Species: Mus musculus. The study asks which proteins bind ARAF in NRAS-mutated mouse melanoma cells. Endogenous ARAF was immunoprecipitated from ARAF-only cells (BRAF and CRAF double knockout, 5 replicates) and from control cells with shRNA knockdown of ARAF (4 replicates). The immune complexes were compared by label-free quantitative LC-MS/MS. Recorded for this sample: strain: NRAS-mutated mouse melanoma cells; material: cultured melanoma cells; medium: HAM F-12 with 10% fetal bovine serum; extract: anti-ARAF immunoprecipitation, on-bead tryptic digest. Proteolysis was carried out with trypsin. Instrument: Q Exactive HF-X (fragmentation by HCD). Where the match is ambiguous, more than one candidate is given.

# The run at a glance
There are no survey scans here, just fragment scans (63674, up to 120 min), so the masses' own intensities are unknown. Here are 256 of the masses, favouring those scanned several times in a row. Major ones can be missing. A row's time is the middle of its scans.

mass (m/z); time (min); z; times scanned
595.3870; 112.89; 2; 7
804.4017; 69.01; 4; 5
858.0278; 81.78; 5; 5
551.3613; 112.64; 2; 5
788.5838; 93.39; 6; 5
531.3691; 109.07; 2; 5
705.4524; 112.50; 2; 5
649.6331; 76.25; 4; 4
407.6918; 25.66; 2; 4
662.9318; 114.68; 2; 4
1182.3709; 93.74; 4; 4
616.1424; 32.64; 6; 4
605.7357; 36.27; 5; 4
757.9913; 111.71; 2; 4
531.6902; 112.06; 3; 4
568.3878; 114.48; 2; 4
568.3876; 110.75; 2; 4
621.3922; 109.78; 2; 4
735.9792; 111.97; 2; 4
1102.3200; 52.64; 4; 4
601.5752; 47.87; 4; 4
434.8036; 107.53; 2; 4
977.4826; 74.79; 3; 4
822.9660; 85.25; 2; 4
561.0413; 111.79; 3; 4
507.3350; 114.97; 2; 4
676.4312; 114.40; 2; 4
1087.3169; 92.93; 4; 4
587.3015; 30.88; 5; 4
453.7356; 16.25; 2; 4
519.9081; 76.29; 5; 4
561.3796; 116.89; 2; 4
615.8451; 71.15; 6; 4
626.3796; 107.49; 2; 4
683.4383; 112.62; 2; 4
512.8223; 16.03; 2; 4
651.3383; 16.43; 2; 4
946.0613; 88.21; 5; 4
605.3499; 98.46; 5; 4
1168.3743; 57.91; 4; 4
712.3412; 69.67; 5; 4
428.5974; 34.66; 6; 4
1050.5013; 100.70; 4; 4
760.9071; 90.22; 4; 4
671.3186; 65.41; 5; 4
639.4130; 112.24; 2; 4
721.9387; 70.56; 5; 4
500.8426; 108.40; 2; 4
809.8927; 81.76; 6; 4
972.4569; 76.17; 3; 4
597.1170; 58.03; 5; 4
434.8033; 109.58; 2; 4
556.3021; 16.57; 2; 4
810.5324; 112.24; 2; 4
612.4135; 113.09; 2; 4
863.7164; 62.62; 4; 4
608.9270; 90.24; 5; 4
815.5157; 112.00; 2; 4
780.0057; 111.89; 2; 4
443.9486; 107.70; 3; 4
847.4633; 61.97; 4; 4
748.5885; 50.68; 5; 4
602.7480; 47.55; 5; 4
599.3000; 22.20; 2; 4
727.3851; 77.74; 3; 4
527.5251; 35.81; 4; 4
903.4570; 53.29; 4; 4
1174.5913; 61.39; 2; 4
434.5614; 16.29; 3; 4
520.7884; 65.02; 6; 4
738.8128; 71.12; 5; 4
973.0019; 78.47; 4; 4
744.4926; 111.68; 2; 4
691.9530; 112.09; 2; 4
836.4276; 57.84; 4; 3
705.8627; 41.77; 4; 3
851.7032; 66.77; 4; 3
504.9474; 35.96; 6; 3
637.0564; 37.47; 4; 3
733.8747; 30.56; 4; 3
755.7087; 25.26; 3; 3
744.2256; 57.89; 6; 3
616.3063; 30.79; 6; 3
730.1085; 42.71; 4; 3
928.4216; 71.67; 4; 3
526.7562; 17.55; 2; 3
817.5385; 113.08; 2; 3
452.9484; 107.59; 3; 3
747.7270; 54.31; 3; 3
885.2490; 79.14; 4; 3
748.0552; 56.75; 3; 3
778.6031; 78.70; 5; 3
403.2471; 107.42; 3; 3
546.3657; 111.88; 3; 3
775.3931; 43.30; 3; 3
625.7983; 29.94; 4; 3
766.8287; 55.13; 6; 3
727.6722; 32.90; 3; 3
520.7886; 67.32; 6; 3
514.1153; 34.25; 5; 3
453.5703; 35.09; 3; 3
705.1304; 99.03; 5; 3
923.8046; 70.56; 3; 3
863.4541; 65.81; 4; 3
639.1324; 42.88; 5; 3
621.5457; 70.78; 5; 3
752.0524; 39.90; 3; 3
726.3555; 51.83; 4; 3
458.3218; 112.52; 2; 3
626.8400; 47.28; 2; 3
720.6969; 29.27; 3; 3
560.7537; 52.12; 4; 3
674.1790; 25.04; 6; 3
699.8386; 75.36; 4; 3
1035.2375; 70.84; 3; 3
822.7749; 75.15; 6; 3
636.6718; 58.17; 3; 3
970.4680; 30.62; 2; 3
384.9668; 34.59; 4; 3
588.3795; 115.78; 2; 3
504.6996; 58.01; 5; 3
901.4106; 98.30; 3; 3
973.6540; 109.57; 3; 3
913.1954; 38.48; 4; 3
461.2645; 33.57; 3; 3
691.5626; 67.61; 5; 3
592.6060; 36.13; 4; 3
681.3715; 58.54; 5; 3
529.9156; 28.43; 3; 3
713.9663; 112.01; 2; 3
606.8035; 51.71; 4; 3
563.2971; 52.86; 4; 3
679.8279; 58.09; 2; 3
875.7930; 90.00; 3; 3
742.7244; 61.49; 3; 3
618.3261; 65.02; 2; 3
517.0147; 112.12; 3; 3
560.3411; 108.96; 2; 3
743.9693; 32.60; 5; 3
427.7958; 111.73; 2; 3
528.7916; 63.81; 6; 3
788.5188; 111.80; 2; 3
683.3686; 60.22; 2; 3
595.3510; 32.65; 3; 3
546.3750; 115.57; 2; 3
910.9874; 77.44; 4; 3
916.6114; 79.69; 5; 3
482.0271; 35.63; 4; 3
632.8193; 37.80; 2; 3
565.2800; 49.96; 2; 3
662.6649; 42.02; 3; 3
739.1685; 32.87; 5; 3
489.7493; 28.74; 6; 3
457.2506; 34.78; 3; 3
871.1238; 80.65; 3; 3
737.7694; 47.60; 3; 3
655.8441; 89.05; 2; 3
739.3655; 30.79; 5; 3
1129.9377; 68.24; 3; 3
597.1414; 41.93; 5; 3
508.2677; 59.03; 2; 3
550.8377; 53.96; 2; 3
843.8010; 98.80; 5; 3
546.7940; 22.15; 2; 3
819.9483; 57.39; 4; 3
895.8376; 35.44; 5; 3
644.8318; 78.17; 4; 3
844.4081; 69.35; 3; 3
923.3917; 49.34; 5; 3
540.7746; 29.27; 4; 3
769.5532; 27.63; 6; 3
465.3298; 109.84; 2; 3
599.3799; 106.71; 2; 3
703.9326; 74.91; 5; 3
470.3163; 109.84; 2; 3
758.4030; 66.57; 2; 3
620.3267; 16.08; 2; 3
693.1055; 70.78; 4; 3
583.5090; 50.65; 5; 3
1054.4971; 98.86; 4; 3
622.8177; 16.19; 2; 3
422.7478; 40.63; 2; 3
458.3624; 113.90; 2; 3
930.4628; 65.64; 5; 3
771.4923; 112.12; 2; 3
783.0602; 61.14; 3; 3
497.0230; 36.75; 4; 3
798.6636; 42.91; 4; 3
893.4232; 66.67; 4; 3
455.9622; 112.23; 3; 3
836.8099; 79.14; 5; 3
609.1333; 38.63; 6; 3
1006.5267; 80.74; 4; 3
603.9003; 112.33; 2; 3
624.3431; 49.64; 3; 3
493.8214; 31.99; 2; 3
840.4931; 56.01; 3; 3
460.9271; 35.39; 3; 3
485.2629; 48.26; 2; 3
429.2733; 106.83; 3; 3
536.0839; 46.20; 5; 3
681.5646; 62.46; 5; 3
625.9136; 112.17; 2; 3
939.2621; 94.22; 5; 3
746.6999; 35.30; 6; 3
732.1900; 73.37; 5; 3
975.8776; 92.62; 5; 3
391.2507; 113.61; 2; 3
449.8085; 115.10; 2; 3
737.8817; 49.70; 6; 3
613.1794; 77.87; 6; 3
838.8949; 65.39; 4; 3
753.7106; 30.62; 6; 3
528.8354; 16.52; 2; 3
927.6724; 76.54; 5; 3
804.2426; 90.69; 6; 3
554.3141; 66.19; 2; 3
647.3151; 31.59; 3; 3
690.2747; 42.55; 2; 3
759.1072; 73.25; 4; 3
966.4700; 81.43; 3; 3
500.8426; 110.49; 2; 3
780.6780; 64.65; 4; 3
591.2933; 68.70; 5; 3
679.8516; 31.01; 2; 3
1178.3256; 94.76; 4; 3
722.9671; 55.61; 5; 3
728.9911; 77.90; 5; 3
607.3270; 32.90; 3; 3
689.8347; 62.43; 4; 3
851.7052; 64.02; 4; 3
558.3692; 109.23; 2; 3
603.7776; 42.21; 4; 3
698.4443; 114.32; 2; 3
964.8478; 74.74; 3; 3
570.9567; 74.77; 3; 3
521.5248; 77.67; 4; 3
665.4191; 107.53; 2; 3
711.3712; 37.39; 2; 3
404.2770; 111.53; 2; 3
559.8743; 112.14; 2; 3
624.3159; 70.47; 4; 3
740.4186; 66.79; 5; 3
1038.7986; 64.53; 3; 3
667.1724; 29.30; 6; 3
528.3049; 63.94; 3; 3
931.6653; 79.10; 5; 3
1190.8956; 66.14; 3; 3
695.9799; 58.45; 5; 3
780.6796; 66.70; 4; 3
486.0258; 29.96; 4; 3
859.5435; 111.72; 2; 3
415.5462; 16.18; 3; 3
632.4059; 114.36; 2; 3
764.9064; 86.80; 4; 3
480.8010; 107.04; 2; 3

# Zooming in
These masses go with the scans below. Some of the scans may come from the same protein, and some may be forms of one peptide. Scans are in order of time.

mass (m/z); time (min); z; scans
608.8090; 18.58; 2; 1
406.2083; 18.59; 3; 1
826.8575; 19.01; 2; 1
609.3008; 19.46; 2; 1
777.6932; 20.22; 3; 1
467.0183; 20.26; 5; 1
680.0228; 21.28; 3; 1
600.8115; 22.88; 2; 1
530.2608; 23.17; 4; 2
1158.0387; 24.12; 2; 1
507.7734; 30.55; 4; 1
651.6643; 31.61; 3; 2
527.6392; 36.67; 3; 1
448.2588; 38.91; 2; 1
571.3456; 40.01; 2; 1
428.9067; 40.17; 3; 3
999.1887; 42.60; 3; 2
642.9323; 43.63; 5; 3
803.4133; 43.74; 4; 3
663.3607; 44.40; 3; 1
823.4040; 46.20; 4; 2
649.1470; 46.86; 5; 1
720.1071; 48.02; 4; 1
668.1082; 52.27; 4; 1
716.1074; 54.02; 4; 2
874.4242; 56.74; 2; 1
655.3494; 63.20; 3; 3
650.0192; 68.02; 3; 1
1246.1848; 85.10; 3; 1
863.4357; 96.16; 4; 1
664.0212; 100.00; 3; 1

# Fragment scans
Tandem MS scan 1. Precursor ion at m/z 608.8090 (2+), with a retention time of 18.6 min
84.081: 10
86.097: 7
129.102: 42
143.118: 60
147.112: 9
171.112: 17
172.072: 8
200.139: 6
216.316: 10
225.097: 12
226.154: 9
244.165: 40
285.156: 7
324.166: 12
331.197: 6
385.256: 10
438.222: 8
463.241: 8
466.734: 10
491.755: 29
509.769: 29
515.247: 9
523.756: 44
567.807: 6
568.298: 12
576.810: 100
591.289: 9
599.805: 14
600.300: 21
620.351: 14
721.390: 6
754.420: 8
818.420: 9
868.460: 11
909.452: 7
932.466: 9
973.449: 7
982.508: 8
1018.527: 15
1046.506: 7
Peak identities: {"Imm-K-NH3": 84.081, "Imm-L/I": 86.097, "y1-H2O": 129.102, "a2": 143.118, "y1": 147.112, "b2": 171.112, "NG internal": 172.072, "y2-H2O": 226.154, "y2": 244.165, "b3": 285.156, "b4-H2O": 324.166, "y3": 331.197, "y8++": 438.222, "y9++": 466.734, "y10-CH4SO++": 491.755, "y10-NH3++": 515.247, "y10++": 523.756, "precursor-CH4SO++": 576.810, "precursor-H2O++": 599.805, "precursor-NH3++": 600.300, "y7-CH4SO": 754.420, "y7": 818.420, "y9-CH4SO": 868.460, "b10-CH4SO": 909.452, "y9": 932.466, "b10": 973.449, "y10-CH4SO": 982.508, "y10": 1046.506}
Likeliest peptide: GINGGPSRM(ox)SPK
Confidence: very strong, 99%
From: Ataxin-2-like protein (Atxn2l, Q7TQH0)

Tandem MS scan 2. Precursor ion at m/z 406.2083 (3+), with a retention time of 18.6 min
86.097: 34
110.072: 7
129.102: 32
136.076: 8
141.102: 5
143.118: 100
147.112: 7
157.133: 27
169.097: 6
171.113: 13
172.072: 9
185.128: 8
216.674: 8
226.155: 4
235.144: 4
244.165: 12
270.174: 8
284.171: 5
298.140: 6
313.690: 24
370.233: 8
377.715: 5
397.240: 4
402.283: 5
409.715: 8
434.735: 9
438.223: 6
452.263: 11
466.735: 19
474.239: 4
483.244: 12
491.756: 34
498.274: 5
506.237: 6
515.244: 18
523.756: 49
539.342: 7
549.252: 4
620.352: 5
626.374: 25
The same neutral mass as scan 1, in a different charge state and at about the same time. The peaks in common include scan 1's b2, y1, y2, y8++, y9++ and y10++.
Peak identities: {"Imm-L/I": 86.097, "y1-H2O": 129.102, "a2": 143.118, "y1": 147.112, "b2": 171.113, "NG internal": 172.072, "y2-H2O": 226.155, "y2": 244.165, "y7-CH4SO++": 377.715, "y7++": 409.715, "y9-CH4SO++": 434.735, "y8++": 438.223, "y9++": 466.735, "y10-CH4SO++": 491.756, "y10-NH3++": 515.244, "y10++": 523.756}
Likeliest peptide: GINGGPSRM(ox)SPK
Confidence: very strong, 99%
From: Ataxin-2-like protein (Atxn2l, Q7TQH0)

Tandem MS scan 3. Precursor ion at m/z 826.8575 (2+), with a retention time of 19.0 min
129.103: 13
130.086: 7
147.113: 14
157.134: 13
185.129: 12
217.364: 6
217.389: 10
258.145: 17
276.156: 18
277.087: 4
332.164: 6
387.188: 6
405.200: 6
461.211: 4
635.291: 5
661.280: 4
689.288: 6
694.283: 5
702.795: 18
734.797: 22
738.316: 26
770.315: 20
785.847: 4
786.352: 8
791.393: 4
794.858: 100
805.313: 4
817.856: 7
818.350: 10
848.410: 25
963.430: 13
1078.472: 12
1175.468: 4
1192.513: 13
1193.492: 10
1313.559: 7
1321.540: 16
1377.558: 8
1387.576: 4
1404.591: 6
Peak identities: {"y1-H2O": 129.103, "y1-NH3": 130.086, "y1": 147.113, "a2": 157.134, "b2": 185.129, "y2-H2O": 258.145, "y2": 276.156, "M(ox)E internal": 277.087, "b3": 332.164, "y3-H2O": 387.188, "y3": 405.200, "b4": 461.211, "y5": 635.291, "y11++": 661.280, "b12++": 689.288, "y12-CH4SO++": 702.795, "y12++": 734.797, "y13-CH4SO++": 738.316, "y13++": 770.315, "y6": 791.393, "precursor-CH4SO++": 794.858, "b7": 805.313, "precursor-H2O++": 817.856, "precursor-NH3++": 818.350, "y7": 848.410, "y8": 963.430, "y9": 1078.472, "y10-NH3": 1175.468, "y10": 1192.513, "b12-CH4SO": 1313.559, "y11": 1321.540, "b12": 1377.558, "y12-CH4SO": 1404.591}
Likeliest peptide: IAM(ox)ENDDGRTEEEK
Confidence: very strong, 99%
From: Ataxin-2-like protein (Atxn2l, Q7TQH0)

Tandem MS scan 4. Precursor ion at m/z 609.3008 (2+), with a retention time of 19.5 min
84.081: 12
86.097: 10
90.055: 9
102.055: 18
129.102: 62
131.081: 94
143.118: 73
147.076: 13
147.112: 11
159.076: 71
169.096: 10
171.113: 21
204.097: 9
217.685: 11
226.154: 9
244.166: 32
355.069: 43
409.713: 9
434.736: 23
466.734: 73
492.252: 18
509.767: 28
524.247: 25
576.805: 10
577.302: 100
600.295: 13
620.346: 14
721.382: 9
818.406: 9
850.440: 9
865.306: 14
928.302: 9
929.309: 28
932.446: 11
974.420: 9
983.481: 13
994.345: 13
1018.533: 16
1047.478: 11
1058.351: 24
Relative to scan 1, the neutral mass is about 0.98 Da heavier. Shared peaks include scan 1's b2, y1, y2 and y9++. Moved by the same mass, divided by the ion's charge: scan 1's y10 to 1047.478, y10++ to 524.247.
Peak identities: {"Imm-K-NH3": 84.081, "Imm-L/I": 86.097, "y1-H2O": 129.102, "a2": 143.118, "y1": 147.112, "b2": 171.113, "y2-H2O": 226.154, "y2": 244.166, "y7++": 409.713, "y9-CH4SO++": 434.736, "y9++": 466.734, "y10++": 524.247, "precursor-CH4SO++": 577.302, "precursor-H2O++": 600.295, "y10": 1047.478}
Likeliest peptide: GIN(deam)GGPSRM(ox)SPK
Confidence: moderate, 75%
Other possibilities: GIN(deam)GGP(ox)SRMSPK [very weak, 5%]; something else [very weak, 20%]
The peaks do not settle the modification site.
From: Ataxin-2-like protein (Atxn2l, Q7TQH0), if the peptide is right

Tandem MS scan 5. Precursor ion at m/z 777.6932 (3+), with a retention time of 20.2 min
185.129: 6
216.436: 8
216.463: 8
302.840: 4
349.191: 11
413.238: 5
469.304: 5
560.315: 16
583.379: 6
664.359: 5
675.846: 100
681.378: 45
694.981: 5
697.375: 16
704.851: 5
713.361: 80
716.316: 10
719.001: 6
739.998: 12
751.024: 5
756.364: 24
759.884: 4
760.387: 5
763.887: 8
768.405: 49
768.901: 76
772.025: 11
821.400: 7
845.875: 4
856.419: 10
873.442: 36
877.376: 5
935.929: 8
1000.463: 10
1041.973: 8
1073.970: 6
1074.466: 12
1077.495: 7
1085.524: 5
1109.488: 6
Relative to scan 3, this peptide measures about 678.36 Da heavier. Shared peaks include scan 3's b2. Shifted by that mass, divided by the ion's charge: that scan's y11++ to 1000.463 (y17++ here), y12++ to 1073.970 (y18++ here), y13++ to 1109.488 (y19++ here).
Peak identities: {"b2": 185.129, "y6++": 349.191, "y7++": 413.238, "y5": 560.315, "y6": 697.375, "y18+++": 716.316, "y19+++": 739.998, "precursor-CH4SO+++": 756.364, "y13++": 763.887, "y14++": 821.400, "b15-H2O++": 877.376, "y16++": 935.929, "y17++": 1000.463, "y18-CH4SO++": 1041.973, "y18++": 1073.970, "y18++ isotope": 1074.466, "y19-CH4SO++": 1077.495, "y19++": 1109.488}
Likeliest peptide: IAM(ox)ENDDGRTEEEKHSAVQR
Confidence: strong, 90%
From: Ataxin-2-like protein (Atxn2l, Q7TQH0)

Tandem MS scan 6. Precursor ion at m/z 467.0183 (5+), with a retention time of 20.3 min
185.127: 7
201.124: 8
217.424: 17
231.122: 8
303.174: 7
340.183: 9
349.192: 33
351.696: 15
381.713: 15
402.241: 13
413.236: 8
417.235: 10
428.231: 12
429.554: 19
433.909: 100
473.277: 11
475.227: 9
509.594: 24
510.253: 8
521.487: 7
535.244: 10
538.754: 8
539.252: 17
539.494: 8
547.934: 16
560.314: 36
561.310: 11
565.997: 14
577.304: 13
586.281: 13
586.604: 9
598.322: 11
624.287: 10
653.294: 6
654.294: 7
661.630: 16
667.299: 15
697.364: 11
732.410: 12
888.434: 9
Same neutral mass as scan 5, at another charge and at about the same time. The peaks in common include scan 5's b2, y5, y6, y6++ and y7++.
Peak identities: {"b2": 185.127, "y2": 303.174, "y6-H2O++": 340.183, "y6++": 349.192, "y3": 402.241, "y7++": 413.236, "y4": 473.277, "y13+++": 509.594, "y14+++": 547.934, "y5": 560.314, "y15+++": 586.281, "y16+++": 624.287, "y17+++": 667.299, "y6": 697.364}
Likeliest peptide: IAM(ox)ENDDGRTEEEKHSAVQR
Confidence: very strong, 99%
From: Ataxin-2-like protein (Atxn2l, Q7TQH0)

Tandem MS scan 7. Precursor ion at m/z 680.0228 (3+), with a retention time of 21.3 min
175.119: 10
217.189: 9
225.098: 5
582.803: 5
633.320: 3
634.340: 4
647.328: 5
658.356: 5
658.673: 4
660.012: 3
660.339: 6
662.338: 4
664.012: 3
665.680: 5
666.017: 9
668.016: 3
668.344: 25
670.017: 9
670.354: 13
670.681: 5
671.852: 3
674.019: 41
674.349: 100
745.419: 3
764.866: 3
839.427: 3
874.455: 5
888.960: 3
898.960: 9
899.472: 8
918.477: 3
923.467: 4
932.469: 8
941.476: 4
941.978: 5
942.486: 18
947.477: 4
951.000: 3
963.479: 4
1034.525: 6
Peak identities: {"y1": 175.119, "b2": 225.098, "b11++": 582.803, "y18+++": 634.340, "b12++": 647.328, "b6-NH3": 662.338, "precursor-H2O+++": 674.019, "precursor-NH3+++": 674.349, "y7": 745.419, "b16++": 839.427, "y8": 874.455, "b17++": 888.960, "y17-NH3++": 898.960, "b18-H2O++": 923.467, "b18++": 932.469, "y18-NH3++": 942.486, "y18++": 951.000}
Likeliest peptide: HSAVQRQGSGRESPSLVSR
Confidence: strong, 90%
From: Ataxin-2-like protein (Atxn2l, Q7TQH0)

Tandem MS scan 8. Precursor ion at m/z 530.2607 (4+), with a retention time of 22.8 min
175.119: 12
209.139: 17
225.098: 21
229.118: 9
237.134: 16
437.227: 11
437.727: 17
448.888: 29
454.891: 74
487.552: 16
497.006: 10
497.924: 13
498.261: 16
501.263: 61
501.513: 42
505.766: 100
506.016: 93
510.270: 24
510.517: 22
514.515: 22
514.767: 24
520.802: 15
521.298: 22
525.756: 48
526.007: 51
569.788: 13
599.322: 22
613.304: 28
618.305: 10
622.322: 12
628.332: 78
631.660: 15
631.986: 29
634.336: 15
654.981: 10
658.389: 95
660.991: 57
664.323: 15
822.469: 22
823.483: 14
Peak identities: none made
Likeliest peptide: no reliable match

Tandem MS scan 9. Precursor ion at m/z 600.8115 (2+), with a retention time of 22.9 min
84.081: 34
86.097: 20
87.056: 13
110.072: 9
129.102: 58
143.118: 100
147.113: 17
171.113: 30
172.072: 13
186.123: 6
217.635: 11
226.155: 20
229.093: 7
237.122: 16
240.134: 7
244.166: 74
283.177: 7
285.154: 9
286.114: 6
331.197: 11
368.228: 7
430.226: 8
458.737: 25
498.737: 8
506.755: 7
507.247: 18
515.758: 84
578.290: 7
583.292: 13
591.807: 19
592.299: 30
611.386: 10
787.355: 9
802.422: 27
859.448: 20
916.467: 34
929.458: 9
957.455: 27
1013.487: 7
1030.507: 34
Relative to scan 2, this peptide measures about 15.99 Da lighter. Recurring here: scan 2's b2, y1 and y2. Shifted by that mass, divided by the ion's charge: scan 2's y8++ to 430.226, y9++ to 458.737, y10++ to 515.758.
Peak identities: {"Imm-K-NH3": 84.081, "Imm-L/I": 86.097, "Imm-N": 87.056, "y1-H2O": 129.102, "a2": 143.118, "y1": 147.113, "b2": 171.113, "NG internal": 172.072, "y2-H2O": 226.155, "NGG internal": 229.093, "y2": 244.166, "b3": 285.154, "y3": 331.197, "y8++": 430.226, "y9++": 458.737, "y10-H2O++": 506.755, "y10-NH3++": 507.247, "y10++": 515.758, "precursor-H2O++": 591.807, "precursor-NH3++": 592.299, "y7": 802.422, "y8": 859.448, "y9": 916.467, "a10": 929.458, "b10": 957.455, "y10-NH3": 1013.487, "y10": 1030.507}
Likeliest peptide: GINGGPSRMSPK
Confidence: very strong, 99%
From: Ataxin-2-like protein (Atxn2l, Q7TQH0)

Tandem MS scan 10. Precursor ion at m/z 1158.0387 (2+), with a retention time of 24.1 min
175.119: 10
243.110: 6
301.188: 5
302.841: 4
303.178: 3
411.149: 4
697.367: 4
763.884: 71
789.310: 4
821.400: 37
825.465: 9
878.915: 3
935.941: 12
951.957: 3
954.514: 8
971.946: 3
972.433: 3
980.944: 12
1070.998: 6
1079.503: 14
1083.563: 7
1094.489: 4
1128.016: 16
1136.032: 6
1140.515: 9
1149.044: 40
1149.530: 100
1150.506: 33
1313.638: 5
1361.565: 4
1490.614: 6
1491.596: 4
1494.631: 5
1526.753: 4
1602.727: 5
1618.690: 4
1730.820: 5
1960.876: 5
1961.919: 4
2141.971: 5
Relative to scan 5, the neutral mass is about 15.99 Da lighter. The peaks in common include that scan's y6, y13++, y14++ and y16++.
Peak identities: {"y1": 175.119, "y2": 303.178, "y6": 697.367, "y13++": 763.884, "b7": 789.310, "y14++": 821.400, "y7": 825.465, "y15++": 878.915, "y16++": 935.941, "y8": 954.514, "b19++": 1070.998, "y9": 1083.563, "precursor-H2O++": 1149.044, "precursor-NH3++": 1149.530, "y11": 1313.638, "b12": 1361.565, "b13": 1490.614, "y13": 1526.753, "b14": 1618.690}
Likeliest peptide: IAMENDDGRTEEEKHSAVQR
Confidence: very strong, 99%
From: Ataxin-2-like protein (Atxn2l, Q7TQH0)

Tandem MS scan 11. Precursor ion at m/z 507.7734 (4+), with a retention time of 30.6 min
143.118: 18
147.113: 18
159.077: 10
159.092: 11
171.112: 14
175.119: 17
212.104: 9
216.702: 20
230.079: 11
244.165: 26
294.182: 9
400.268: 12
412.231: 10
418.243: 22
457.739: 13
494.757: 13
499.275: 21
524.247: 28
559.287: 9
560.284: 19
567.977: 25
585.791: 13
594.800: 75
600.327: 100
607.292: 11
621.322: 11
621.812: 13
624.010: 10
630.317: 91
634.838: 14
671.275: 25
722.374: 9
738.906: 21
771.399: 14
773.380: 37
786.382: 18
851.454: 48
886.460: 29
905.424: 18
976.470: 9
Peak identities: {"b2": 159.077, "y1": 175.119, "b3-H2O": 212.104, "y4": 418.243, "y16+++": 567.977, "y17+++": 600.327, "y18+++": 624.010, "y14++": 738.906, "y16++": 851.454}
Likeliest peptide: ASAPPQHQERPGAVAIGSVR
Confidence: moderate, 80%
Other possibilities: something else [very weak, 20%]
From: Ataxin-2-like protein (Atxn2l, Q7TQH0), if the peptide is right

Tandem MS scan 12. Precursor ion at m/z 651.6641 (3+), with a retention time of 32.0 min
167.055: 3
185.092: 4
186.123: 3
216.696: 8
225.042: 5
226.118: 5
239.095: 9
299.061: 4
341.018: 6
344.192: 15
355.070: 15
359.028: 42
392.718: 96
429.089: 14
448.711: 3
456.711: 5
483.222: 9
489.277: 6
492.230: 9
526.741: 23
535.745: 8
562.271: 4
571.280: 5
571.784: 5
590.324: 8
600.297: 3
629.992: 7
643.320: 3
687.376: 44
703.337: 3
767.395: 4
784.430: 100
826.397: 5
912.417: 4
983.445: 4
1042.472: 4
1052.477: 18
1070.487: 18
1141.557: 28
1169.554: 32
Peak identities: {"b2": 185.092, "y7++": 344.192, "y8++": 392.718, "b9++": 456.711, "b10-H2O++": 483.222, "y5": 489.277, "b10++": 492.230, "b11-H2O++": 526.741, "b11++": 535.745, "y6": 590.324, "y7": 687.376, "y8-NH3": 767.395, "y8": 784.430, "b9": 912.417, "b10": 983.445, "b11-H2O": 1052.477, "b11": 1070.487, "a12": 1141.557, "b12": 1169.554}
Likeliest peptide: SPSNRPSGEASVPPTSAVGR
Confidence: strong, 90%
From: a variant or close relative of Ataxin-2-like protein (Atxn2l, Q7TQH0)

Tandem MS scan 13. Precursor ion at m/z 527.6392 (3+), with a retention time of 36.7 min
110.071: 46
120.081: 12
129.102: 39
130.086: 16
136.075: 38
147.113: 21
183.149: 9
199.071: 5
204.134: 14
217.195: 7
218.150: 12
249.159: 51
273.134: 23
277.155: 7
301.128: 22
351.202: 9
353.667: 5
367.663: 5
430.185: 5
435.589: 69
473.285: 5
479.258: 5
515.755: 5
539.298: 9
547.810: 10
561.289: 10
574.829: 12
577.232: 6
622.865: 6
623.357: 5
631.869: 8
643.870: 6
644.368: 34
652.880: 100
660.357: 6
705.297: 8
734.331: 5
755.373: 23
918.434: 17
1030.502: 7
Peak identities: {"Imm-Y": 136.075, "a2": 249.159, "b2": 277.155, "y11+++": 435.589, "y12+++": 473.285, "y9-NH3++": 539.298, "y9++": 547.810, "y11-H2O++": 643.870, "y11-NH3++": 644.368, "y11++": 652.880}
Likeliest peptide: YIPLPQRVREGPR
Confidence: weak, 60%
Other possibilities: something else [weak, 40%]
From: Ataxin-2-like protein (Atxn2l, Q7TQH0), if the peptide is right

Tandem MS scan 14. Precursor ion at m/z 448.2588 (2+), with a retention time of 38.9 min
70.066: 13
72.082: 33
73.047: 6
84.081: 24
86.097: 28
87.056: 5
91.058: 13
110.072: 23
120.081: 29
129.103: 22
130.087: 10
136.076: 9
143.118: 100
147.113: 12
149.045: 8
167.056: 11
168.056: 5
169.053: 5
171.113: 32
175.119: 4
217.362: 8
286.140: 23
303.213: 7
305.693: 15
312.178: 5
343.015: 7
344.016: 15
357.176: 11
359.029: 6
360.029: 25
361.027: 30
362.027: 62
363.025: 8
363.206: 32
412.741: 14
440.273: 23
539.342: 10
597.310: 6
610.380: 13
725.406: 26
Peak identities: {"Imm-V": 72.082, "Imm-K-NH3": 84.081, "Imm-H": 110.072, "y1-H2O": 129.103, "y1-NH3": 130.087, "a2": 143.118, "y1": 147.113, "b2": 171.113, "b3": 286.140, "y2": 303.213, "y5++": 305.693, "b4": 357.176, "y6++": 363.206, "y7++": 412.741, "y3": 440.273, "y4": 539.342, "y5": 610.380, "y6": 725.406}
Likeliest peptide: AVDAVHRK
Confidence: very strong, 99%
From: Ataxin-2-like protein (Atxn2l, Q7TQH0)

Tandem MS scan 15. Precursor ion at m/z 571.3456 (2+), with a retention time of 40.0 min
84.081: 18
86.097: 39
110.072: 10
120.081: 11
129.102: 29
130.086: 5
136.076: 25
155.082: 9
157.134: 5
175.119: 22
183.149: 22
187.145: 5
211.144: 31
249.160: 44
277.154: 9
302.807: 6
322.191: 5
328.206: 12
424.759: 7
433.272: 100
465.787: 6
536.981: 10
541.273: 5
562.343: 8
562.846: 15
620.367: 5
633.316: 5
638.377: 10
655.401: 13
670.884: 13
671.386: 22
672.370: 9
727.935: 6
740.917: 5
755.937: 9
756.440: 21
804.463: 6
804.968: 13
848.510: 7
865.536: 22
Peak identities: {"Imm-L/I": 86.097, "Imm-Y": 136.076, "y1": 175.119, "IP-CO internal": 183.149, "IP internal": 211.144, "a2": 249.160, "b2": 277.154, "y5++": 328.206, "y7-NH3++": 424.759, "y7++": 433.272, "precursor-H2O++": 562.343, "y5-NH3": 638.377, "y5": 655.401, "y7-NH3": 848.510, "y7": 865.536}
Likeliest peptide: YIPLPQRVR
Confidence: strong, 90%
From: Ataxin-2-like protein (Atxn2l, Q7TQH0)

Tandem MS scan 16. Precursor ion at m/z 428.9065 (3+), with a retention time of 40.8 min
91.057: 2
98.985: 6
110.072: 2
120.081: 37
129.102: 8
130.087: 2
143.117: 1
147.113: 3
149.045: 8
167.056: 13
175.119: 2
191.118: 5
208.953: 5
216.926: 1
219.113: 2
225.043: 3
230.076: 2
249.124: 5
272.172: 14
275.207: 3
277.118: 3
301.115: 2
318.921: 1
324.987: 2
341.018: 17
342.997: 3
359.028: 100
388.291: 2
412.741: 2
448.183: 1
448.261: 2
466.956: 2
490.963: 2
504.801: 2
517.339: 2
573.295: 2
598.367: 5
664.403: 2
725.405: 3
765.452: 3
Relative to scan 14, the neutral mass is about 389.19 Da heavier. The peaks in common include that scan's y1, y6 and y7++.
Peak identities: {"Imm-H": 110.072, "Imm-F": 120.081, "y1-H2O": 129.102, "y1-NH3": 130.087, "y1": 147.113, "a2": 249.124, "b2": 277.118, "y7++": 412.741, "y8++": 448.261, "y9++": 504.801, "y6": 725.405}
Likeliest peptide: FELAVDAVHRK
Confidence: very strong, 99%
From: Ataxin-2-like protein (Atxn2l, Q7TQH0)

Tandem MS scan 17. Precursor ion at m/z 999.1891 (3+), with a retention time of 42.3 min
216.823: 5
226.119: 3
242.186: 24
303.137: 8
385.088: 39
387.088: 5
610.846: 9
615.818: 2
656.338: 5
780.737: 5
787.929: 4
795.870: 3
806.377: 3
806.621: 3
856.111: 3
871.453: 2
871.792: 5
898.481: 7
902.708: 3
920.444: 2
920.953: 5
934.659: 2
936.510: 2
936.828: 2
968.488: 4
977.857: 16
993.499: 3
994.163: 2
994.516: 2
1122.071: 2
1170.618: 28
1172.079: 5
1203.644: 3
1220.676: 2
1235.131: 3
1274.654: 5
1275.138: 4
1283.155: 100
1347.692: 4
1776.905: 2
Peak identities: {"LK internal": 242.186, "b2": 303.137, "y11++": 610.846, "b5": 656.338, "y17-H2O++": 936.510, "precursor-NH3+++": 993.499, "y20++": 1122.071, "y21++": 1170.618, "y11-NH3": 1203.644, "y11": 1220.676, "y23-NH3++": 1274.654, "y23++": 1283.155}
Likeliest peptide: (ac)-M(ox)LKPQPPQQTSQPQQPPPTQQAVARR
Confidence: weak, 60%
Other possibilities: something else [weak, 40%]
From: Ataxin-2-like protein (Atxn2l, Q7TQH0), if the peptide is right

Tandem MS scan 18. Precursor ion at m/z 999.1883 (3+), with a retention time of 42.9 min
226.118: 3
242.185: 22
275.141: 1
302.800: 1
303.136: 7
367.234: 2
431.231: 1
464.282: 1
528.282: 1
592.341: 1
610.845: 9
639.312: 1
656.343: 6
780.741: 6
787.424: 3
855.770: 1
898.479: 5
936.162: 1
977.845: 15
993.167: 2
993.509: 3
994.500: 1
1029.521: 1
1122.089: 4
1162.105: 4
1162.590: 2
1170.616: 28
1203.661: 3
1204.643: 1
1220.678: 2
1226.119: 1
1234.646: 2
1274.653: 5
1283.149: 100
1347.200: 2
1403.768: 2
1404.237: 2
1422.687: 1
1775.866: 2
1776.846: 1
Peak identities: {"PQ internal": 226.118, "LK internal": 242.185, "a2": 275.141, "b2": 303.136, "b3-CH4SO": 367.234, "b3": 431.231, "b4-CH4SO": 464.282, "b4": 528.282, "b5-CH4SO": 592.341, "y11++": 610.845, "b5-NH3": 639.312, "b5": 656.343, "y14++": 787.424, "y24+++": 898.479, "precursor-H2O+++": 993.167, "precursor-NH3+++": 993.509, "y20++": 1122.089, "y21-NH3++": 1162.105, "y21++": 1170.616, "y11-NH3": 1203.661, "y11": 1220.678, "y22-NH3++": 1226.119, "y22++": 1234.646, "y23-NH3++": 1274.653, "y23++": 1283.149, "y24++": 1347.200, "y25++": 1403.768, "b12": 1422.687, "b15": 1775.866}
Likeliest peptide: (ac)-M(ox)LKPQPPQQTSQPQQPPPTQQAVARR
Confidence: strong, 90%
From: Ataxin-2-like protein (Atxn2l, Q7TQH0)

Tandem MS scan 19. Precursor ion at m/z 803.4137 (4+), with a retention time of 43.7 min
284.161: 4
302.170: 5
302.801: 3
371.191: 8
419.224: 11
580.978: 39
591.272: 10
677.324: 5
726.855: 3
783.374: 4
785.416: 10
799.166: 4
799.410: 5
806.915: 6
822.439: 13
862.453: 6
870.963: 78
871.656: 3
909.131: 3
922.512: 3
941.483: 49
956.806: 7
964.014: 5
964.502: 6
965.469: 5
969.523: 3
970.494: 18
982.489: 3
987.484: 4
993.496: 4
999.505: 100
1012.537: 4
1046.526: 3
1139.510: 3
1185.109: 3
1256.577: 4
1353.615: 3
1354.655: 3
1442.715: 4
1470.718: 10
Peak identities: {"b3-H2O": 284.161, "b3": 302.170, "b4-H2O": 371.191, "y16+++": 580.978, "b14-H2O++": 677.324, "b15-H2O++": 726.855, "y15++": 822.439, "y16-NH3++": 862.453, "y16++": 870.963, "y26+++": 909.131, "y27+++": 941.483, "y18++": 964.014, "y28+++": 970.494, "y29+++": 999.505, "a15": 1442.715, "b15": 1470.718}
Likeliest peptide: TLSSPSNRPSGEASVPPTSAVGRMYPPRSPK
Confidence: weak, 60%
Other possibilities: something else [weak, 40%]
From: a variant or close relative of Ataxin-2-like protein (Atxn2l, Q7TQH0), if the peptide is right

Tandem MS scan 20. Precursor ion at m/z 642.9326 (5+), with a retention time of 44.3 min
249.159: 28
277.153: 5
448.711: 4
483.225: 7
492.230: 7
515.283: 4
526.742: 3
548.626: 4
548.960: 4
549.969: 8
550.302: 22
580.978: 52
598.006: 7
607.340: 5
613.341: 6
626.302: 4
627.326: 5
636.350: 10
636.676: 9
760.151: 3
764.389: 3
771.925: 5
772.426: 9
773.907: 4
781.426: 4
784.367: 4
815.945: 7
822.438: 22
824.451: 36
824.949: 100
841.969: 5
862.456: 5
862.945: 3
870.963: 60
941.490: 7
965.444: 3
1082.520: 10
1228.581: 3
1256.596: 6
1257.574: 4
Peak identities: {"y15+++": 548.626, "y15+++ isotope": 548.960, "y16+++": 580.978, "y14++": 773.907, "y15++": 822.438, "y16-NH3++": 862.456, "y16++": 870.963, "y27+++": 941.490}
Likeliest peptide: TLSSPSNRPSGEASVPPTSAVGRMYPPRSPK
Confidence: weak, 60%
Other possibilities: something else [weak, 40%]
From: a variant or close relative of Ataxin-2-like protein (Atxn2l, Q7TQH0), if the peptide is right

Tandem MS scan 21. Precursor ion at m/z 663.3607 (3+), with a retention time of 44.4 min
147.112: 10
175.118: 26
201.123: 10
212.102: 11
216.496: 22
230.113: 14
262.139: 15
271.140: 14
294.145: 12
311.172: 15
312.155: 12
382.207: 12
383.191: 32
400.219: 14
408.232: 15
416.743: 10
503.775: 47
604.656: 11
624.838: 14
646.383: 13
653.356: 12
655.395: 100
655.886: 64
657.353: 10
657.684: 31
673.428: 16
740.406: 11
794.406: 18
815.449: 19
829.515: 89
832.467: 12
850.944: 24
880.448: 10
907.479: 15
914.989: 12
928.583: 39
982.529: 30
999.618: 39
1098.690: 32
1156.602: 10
Peak identities: {"y1": 175.118, "b3": 271.140, "y6-NH3++": 408.232, "y6++": 416.743, "y8++": 503.775, "y10++": 624.838, "precursor-H2O+++": 657.353, "precursor-NH3+++": 657.684, "b7": 740.406, "y13-NH3++": 794.406, "y6-NH3": 815.449, "y6": 832.467, "b15++": 850.944, "b16++": 907.479, "y15-NH3++": 914.989, "b9": 982.529, "b11": 1156.602}
Likeliest peptide: AAQLAREIESSPQYRLR
Confidence: strong, 90%
From: Ataxin-2-like protein (Atxn2l, Q7TQH0)

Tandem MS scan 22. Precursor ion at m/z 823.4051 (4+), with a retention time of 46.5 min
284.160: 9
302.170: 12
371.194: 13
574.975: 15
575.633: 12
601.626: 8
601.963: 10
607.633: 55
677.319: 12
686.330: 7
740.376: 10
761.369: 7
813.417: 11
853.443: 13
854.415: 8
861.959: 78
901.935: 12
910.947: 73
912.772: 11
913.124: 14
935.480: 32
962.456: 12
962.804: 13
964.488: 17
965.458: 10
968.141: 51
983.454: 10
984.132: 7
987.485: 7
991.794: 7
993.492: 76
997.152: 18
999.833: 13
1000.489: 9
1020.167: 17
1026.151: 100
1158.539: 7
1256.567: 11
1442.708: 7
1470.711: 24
Peak identities: {"b3-H2O": 284.160, "b3": 302.170, "b4-H2O": 371.194, "y16+++": 607.633, "b14-H2O++": 677.319, "b14++": 686.330, "y6": 761.369, "y15-H3PO4++": 813.417, "y16-H3PO4++": 861.959, "y16-H2O++": 901.935, "y16++": 910.947, "b20++": 962.456, "y27+++": 968.141, "y28+++": 997.152, "y29+++": 1026.151, "y27-H2O++": 1442.708, "b15": 1470.711}
Likeliest peptide: TLSSPSNRPSGEASVPPTSAVGRMYPPRS(ph)PK
Confidence: moderate, 80%
Other possibilities: something else [very weak, 20%]
From: a variant or close relative of Ataxin-2-like protein (Atxn2l, Q7TQH0), if the peptide is right

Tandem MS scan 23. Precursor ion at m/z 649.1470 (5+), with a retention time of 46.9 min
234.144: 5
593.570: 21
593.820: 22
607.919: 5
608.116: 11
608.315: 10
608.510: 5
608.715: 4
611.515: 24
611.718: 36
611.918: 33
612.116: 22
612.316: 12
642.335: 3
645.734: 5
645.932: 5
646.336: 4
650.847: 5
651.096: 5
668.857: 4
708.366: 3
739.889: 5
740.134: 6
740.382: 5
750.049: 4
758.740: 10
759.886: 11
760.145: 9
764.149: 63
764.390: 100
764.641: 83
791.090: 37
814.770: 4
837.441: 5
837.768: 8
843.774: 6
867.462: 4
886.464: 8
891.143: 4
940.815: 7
Peak identities: {"b7": 642.335, "precursor-NH3^5": 645.734, "precursor-NH3^5 isotope": 645.932, "y22+++": 758.740, "y23+++": 791.090, "y24+++": 814.770, "y25+++": 843.774, "y26+++": 867.462, "y27+++": 891.143}
Likeliest peptide: GAESILAASAPPQHQERPGAVAIGSVRGQTTGK
Confidence: weak, 60%
Other possibilities: something else [weak, 40%]
From: Ataxin-2-like protein (Atxn2l, Q7TQH0), if the peptide is right

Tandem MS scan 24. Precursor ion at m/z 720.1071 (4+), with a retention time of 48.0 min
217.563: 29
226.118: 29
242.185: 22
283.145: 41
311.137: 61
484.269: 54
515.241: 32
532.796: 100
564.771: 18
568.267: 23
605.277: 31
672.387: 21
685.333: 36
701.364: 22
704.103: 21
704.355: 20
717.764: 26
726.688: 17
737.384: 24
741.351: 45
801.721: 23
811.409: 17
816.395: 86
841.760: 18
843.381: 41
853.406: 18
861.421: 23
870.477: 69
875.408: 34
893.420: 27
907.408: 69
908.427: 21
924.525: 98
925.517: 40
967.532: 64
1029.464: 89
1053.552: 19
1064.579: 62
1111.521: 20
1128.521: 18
Peak identities: {"y9++": 484.269, "y10++": 532.796, "y6": 672.387, "precursor-CH4SO++++": 704.103, "precursor-CH4SO++++ isotope": 704.355, "b14++": 843.381, "y8": 870.477, "b15++": 907.408, "y9": 967.532, "y10": 1064.579}
Likeliest peptide: M(ox)LKPQPPQQTS(ph)QPQQPPPTQQAVAR
Confidence: very weak, 25%
Other possibilities: M(ox)LKPQPPQQT(ph)SQPQQPPPTQQAVAR [very weak, 10%]; something else [moderate, 65%]
The peaks do not settle the modification site.
From: Ataxin-2-like protein (Atxn2l, Q7TQH0), if the peptide is right

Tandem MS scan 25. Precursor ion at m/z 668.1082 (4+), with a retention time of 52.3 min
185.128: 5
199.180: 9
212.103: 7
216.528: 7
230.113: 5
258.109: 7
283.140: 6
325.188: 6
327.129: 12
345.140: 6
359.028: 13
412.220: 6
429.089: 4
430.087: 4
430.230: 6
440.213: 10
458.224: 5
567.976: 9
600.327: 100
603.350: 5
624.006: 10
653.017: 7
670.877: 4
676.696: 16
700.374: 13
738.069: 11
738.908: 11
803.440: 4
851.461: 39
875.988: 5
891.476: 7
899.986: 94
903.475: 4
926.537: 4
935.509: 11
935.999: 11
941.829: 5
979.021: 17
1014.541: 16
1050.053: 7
Peak identities: {"LA internal": 185.128, "a3": 230.113, "b3": 258.109, "PGAV internal": 325.188, "b4-H2O": 327.129, "b4": 345.140, "a5": 430.230, "b5-H2O": 440.213, "b5": 458.224, "y16+++": 567.976, "y17+++": 600.327, "y18+++": 624.006, "y19+++": 653.017, "y20+++": 676.696, "y21+++": 700.374, "y22+++": 738.069, "y14++": 738.908, "y16++": 851.461, "y17-NH3++": 891.476, "y17++": 899.986, "y10": 926.537, "y18++": 935.509, "y19++": 979.021, "y20++": 1014.541, "y21++": 1050.053}
Likeliest peptide: GAESILAASAPPQHQERPGAVAIGSVR
Confidence: strong, 90%
From: Ataxin-2-like protein (Atxn2l, Q7TQH0)

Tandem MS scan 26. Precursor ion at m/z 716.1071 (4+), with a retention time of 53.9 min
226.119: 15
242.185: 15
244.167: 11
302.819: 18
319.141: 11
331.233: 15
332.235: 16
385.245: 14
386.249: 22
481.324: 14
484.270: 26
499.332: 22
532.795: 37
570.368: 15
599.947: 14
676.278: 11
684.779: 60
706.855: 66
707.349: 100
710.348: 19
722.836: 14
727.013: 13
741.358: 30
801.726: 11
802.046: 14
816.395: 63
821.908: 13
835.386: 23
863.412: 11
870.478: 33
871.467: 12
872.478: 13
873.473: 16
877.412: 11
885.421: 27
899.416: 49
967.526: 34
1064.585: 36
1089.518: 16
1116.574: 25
Peak identities: {"y9++": 484.270, "y10++": 532.795, "b12++": 722.836, "b14++": 835.386, "y8": 870.478, "b15++": 899.416, "y9": 967.526, "y10": 1064.585}
Likeliest peptide: MLKPQPPQQTS(ph)QPQQPPPTQQAVAR
Confidence: very weak, 35%
Other possibilities: MLKPQPPQQT(ph)SQPQQPPPTQQAVAR [very weak, 15%]; something else [weak, 50%]
The peaks do not settle the modification site.
From: Ataxin-2-like protein (Atxn2l, Q7TQH0), if the peptide is right

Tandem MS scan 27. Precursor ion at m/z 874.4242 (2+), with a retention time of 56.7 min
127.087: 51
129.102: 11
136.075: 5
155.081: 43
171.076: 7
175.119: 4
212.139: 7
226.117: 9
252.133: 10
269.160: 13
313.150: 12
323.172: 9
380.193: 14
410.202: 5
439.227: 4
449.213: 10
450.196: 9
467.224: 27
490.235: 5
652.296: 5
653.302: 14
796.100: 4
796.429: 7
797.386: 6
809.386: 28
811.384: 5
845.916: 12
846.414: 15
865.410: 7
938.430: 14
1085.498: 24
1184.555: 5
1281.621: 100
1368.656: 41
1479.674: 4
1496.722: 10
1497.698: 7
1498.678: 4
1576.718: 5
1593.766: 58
Peak identities: {"a2": 127.087, "Imm-Y": 136.075, "b2": 155.081, "y1": 175.119, "PQ internal": 226.117, "b3": 252.133, "PQS internal": 313.150, "PPQ internal": 323.172, "b4": 380.193, "PPQS internal": 410.202, "a5": 439.227, "b5-H2O": 449.213, "b5-NH3": 450.196, "b5": 467.224, "y4": 490.235, "y5": 653.302, "y14++": 797.386, "y7": 809.386, "y15++": 845.916, "y15++ isotope": 846.414, "precursor-H2O++": 865.410, "y8": 938.430, "y9": 1085.498, "y10": 1184.555, "y11": 1281.621, "y12": 1368.656, "y13-NH3": 1479.674, "y13": 1496.722, "y14-NH3": 1576.718, "y14": 1593.766}
Likeliest peptide: GPPQSPVFEGVYNNSR
Confidence: very strong, 99%
From: Ataxin-2-like protein (Atxn2l, Q7TQH0)

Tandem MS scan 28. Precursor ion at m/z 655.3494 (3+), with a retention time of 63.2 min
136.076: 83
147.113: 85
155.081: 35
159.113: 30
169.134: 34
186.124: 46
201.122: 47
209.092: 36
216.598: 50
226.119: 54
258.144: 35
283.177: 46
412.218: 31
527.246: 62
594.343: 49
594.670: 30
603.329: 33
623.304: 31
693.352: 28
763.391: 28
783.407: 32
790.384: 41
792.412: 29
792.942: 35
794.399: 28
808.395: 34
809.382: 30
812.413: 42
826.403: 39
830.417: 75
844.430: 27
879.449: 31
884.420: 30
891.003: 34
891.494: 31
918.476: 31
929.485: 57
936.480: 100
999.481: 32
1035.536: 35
Peak identities: {"y1": 147.113, "b4-H2O": 527.246, "y12++": 603.329, "y7": 792.412, "b7-H2O": 812.413, "b7": 830.417, "y8": 879.449, "y9-H2O": 918.476, "b8": 929.485, "y9": 936.480, "y10": 1035.536}
Likeliest peptide: M(ox)LHFLTAVVGSTCDVKVK
Confidence: strong, 90%
From: Ataxin-2-like protein (Atxn2l, Q7TQH0)

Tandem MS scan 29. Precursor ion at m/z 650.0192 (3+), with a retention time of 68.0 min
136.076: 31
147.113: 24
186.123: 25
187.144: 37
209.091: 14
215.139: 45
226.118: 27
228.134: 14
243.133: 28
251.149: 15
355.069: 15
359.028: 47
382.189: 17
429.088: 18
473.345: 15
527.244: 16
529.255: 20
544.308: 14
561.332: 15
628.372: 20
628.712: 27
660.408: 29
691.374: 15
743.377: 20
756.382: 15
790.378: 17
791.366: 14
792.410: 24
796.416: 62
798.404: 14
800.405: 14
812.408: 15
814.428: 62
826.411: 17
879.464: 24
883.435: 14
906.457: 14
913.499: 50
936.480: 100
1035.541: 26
Relative to scan 28, the neutral mass is about 15.99 Da lighter. The peaks in common include that scan's y1, y8, y9 and y10. Moved by the same mass: scan 28's b7 to 814.428, b8 to 913.499.
Peak identities: {"y1": 147.113, "LT-CO internal": 187.144, "LT internal": 215.139, "LH internal": 251.149, "b3": 382.189, "y4": 473.345, "b4": 529.255, "y6": 691.374, "b6": 743.377, "b7-H2O": 796.416, "b7": 814.428, "y8": 879.464, "b8": 913.499, "y9": 936.480, "y10": 1035.541}
Likeliest peptide: MLHFLTAVVGSTCDVKVK
Confidence: very strong, 99%
From: Ataxin-2-like protein (Atxn2l, Q7TQH0)

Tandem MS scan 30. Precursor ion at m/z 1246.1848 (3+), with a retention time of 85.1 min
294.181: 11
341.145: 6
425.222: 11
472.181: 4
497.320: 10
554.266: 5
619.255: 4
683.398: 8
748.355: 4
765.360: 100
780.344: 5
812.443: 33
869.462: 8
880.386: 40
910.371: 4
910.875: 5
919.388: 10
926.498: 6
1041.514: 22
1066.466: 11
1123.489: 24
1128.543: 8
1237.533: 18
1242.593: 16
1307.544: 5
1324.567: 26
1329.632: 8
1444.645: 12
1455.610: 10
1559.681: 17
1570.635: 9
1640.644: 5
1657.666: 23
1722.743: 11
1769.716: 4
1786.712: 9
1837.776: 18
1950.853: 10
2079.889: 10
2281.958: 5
Peak identities: {"y2": 294.181, "PNE internal": 341.145, "y3": 425.222, "b4": 497.320, "y4": 554.266, "PNEMF internal": 619.255, "b5": 683.398, "y6": 765.360, "b14++": 780.344, "b6": 812.443, "b7": 869.462, "y7": 880.386, "b16-H2O++": 910.371, "b16-NH3++": 910.875, "b16++": 919.388, "b8": 926.498, "b9": 1041.514, "y8": 1066.466, "y9": 1123.489, "b10": 1128.543, "y10": 1237.533, "b11": 1242.593, "b23++": 1307.544, "y11": 1324.567, "b12": 1329.632, "b13": 1444.645, "y12": 1455.610, "b14": 1559.681, "y13": 1570.635, "y14-NH3": 1640.644, "y14": 1657.666, "b15": 1722.743, "y15": 1786.712, "b16": 1837.776, "b17": 1950.853, "b18": 2079.889, "b20": 2281.958}
Likeliest peptide: VLQRWEGGDSNSDDYDLESDMSNGWDPNEMFK
Confidence: very strong, 99%
From: Ataxin-2-like protein (Atxn2l, Q7TQH0)

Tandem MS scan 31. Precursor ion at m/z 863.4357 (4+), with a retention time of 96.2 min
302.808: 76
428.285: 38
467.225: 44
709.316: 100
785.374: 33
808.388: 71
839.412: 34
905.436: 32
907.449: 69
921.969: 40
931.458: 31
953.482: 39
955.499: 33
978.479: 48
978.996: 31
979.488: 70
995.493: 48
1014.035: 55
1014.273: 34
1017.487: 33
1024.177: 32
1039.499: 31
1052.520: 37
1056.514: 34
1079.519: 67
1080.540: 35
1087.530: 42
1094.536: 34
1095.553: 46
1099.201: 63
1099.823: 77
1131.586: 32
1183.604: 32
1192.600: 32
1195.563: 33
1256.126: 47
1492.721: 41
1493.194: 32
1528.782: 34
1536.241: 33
Peak identities: {"b5": 467.225, "y7": 709.316, "y8": 808.388, "y9": 907.449, "y10": 978.479, "y10 isotope": 979.488, "y28+++": 1024.177, "y11": 1079.519, "y20-H2O++": 1087.530, "b11": 1095.553, "y30+++": 1099.201, "y31+++": 1131.586, "y23++": 1256.126, "b29-H2O++": 1536.241}
Likeliest peptide: GPPQSPVFEGVYNNSRMLHFLTAVVGSTCDVK isolated at M+1
Confidence: strong, 85%
Other possibilities: something else [very weak, 15%]
From: Ataxin-2-like protein (Atxn2l, Q7TQH0)

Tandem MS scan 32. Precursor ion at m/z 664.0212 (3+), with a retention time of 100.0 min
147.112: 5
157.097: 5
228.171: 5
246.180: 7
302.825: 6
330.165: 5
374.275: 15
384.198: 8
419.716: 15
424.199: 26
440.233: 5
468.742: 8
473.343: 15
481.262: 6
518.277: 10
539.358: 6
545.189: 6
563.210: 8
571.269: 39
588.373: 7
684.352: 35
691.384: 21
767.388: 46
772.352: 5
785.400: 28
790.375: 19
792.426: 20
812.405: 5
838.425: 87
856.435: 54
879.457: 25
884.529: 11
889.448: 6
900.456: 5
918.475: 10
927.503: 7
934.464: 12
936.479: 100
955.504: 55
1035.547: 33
Compared with scan 29, the neutral mass is about 42.01 Da heavier. The peaks in common include that scan's y1, y4, y6, y8, y9 and y10. Moved by the same mass: that scan's b3 to 424.199, b4 to 571.269, b6 to 785.400, b7 to 856.435, b8 to 955.504.
Peak identities: {"y1": 147.112, "VG internal": 157.097, "y2-H2O": 228.171, "y2": 246.180, "y3": 374.275, "b6-H2O++": 384.198, "b7-H2O++": 419.716, "b3": 424.199, "y8++": 440.233, "y9++": 468.742, "y4": 473.343, "y10++": 518.277, "b4": 571.269, "y5": 588.373, "b5": 684.352, "y6": 691.384, "b6-H2O": 767.388, "b6": 785.400, "y7": 792.426, "b7-H2O": 838.425, "b7": 856.435, "y8": 879.457, "y9-H2O": 918.475, "a8": 927.503, "y9": 936.479, "b8": 955.504, "y10": 1035.547}
Likeliest peptide: (ac)-MLHFLTAVVGSTCDVKVK
Confidence: very strong, 99%
From: Ataxin-2-like protein (Atxn2l, Q7TQH0)

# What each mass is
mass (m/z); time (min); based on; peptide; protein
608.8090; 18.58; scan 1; GINGGPSRM(ox)SPK; Atxn2l
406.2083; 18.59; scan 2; GINGGPSRM(ox)SPK; Atxn2l
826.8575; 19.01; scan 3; IAM(ox)ENDDGRTEEEK; Atxn2l
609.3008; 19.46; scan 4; GIN(deam)GGPSRM(ox)SPK (uncertain); Atxn2l, if the peptide is right
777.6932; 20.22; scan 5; IAM(ox)ENDDGRTEEEKHSAVQR; Atxn2l
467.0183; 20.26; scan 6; IAM(ox)ENDDGRTEEEKHSAVQR; Atxn2l
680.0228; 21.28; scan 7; HSAVQRQGSGRESPSLVSR; Atxn2l
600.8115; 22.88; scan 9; GINGGPSRMSPK; Atxn2l
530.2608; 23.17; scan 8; not assigned; -
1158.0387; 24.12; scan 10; IAMENDDGRTEEEKHSAVQR; Atxn2l
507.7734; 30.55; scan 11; ASAPPQHQERPGAVAIGSVR (uncertain); Atxn2l, if the peptide is right
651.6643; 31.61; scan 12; SPSNRPSGEASVPPTSAVGR; a variant or close relative of Atxn2l
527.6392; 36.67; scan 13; YIPLPQRVREGPR (uncertain); Atxn2l, if the peptide is right
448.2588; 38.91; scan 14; AVDAVHRK; Atxn2l
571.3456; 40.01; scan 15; YIPLPQRVR; Atxn2l
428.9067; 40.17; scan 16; FELAVDAVHRK; Atxn2l
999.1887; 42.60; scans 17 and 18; (ac)-M(ox)LKPQPPQQTSQPQQPPPTQQAVARR; Atxn2l
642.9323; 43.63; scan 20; TLSSPSNRPSGEASVPPTSAVGRMYPPRSPK (uncertain); a variant or close relative of Atxn2l, if the peptide is right
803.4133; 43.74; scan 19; TLSSPSNRPSGEASVPPTSAVGRMYPPRSPK (uncertain); a variant or close relative of Atxn2l, if the peptide is right
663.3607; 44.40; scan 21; AAQLAREIESSPQYRLR; Atxn2l
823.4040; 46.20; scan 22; TLSSPSNRPSGEASVPPTSAVGRMYPPRS(ph)PK (uncertain); a variant or close relative of Atxn2l, if the peptide is right
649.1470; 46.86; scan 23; GAESILAASAPPQHQERPGAVAIGSVRGQTTGK (uncertain); Atxn2l, if the peptide is right
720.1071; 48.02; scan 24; M(ox)LKPQPPQQTS(ph)QPQQPPPTQQAVAR (only a guess); Atxn2l, if the peptide is right
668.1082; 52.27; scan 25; GAESILAASAPPQHQERPGAVAIGSVR; Atxn2l
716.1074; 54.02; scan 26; MLKPQPPQQTS(ph)QPQQPPPTQQAVAR (only a guess); Atxn2l, if the peptide is right
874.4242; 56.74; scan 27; GPPQSPVFEGVYNNSR; Atxn2l
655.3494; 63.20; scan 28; M(ox)LHFLTAVVGSTCDVKVK; Atxn2l
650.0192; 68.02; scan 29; MLHFLTAVVGSTCDVKVK; Atxn2l
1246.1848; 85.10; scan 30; VLQRWEGGDSNSDDYDLESDMSNGWDPNEMFK; Atxn2l
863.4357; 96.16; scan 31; GPPQSPVFEGVYNNSRMLHFLTAVVGSTCDVK isolated at M+1; Atxn2l
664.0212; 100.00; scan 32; (ac)-MLHFLTAVVGSTCDVKVK; Atxn2l

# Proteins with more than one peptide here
- Scans 1, 2, 3, 5, 6, 7, 9, 10, 12, 14, 15, 16, 18, 21, 25, 27, 28, 29, 30, 31 and 32: 15 peptides of Ataxin-2-like protein (Atxn2l, Q7TQH0) or of its close relatives. Scans 4, 11, 13, 17, 19, 20, 22, 23, 24 and 26 may belong here too.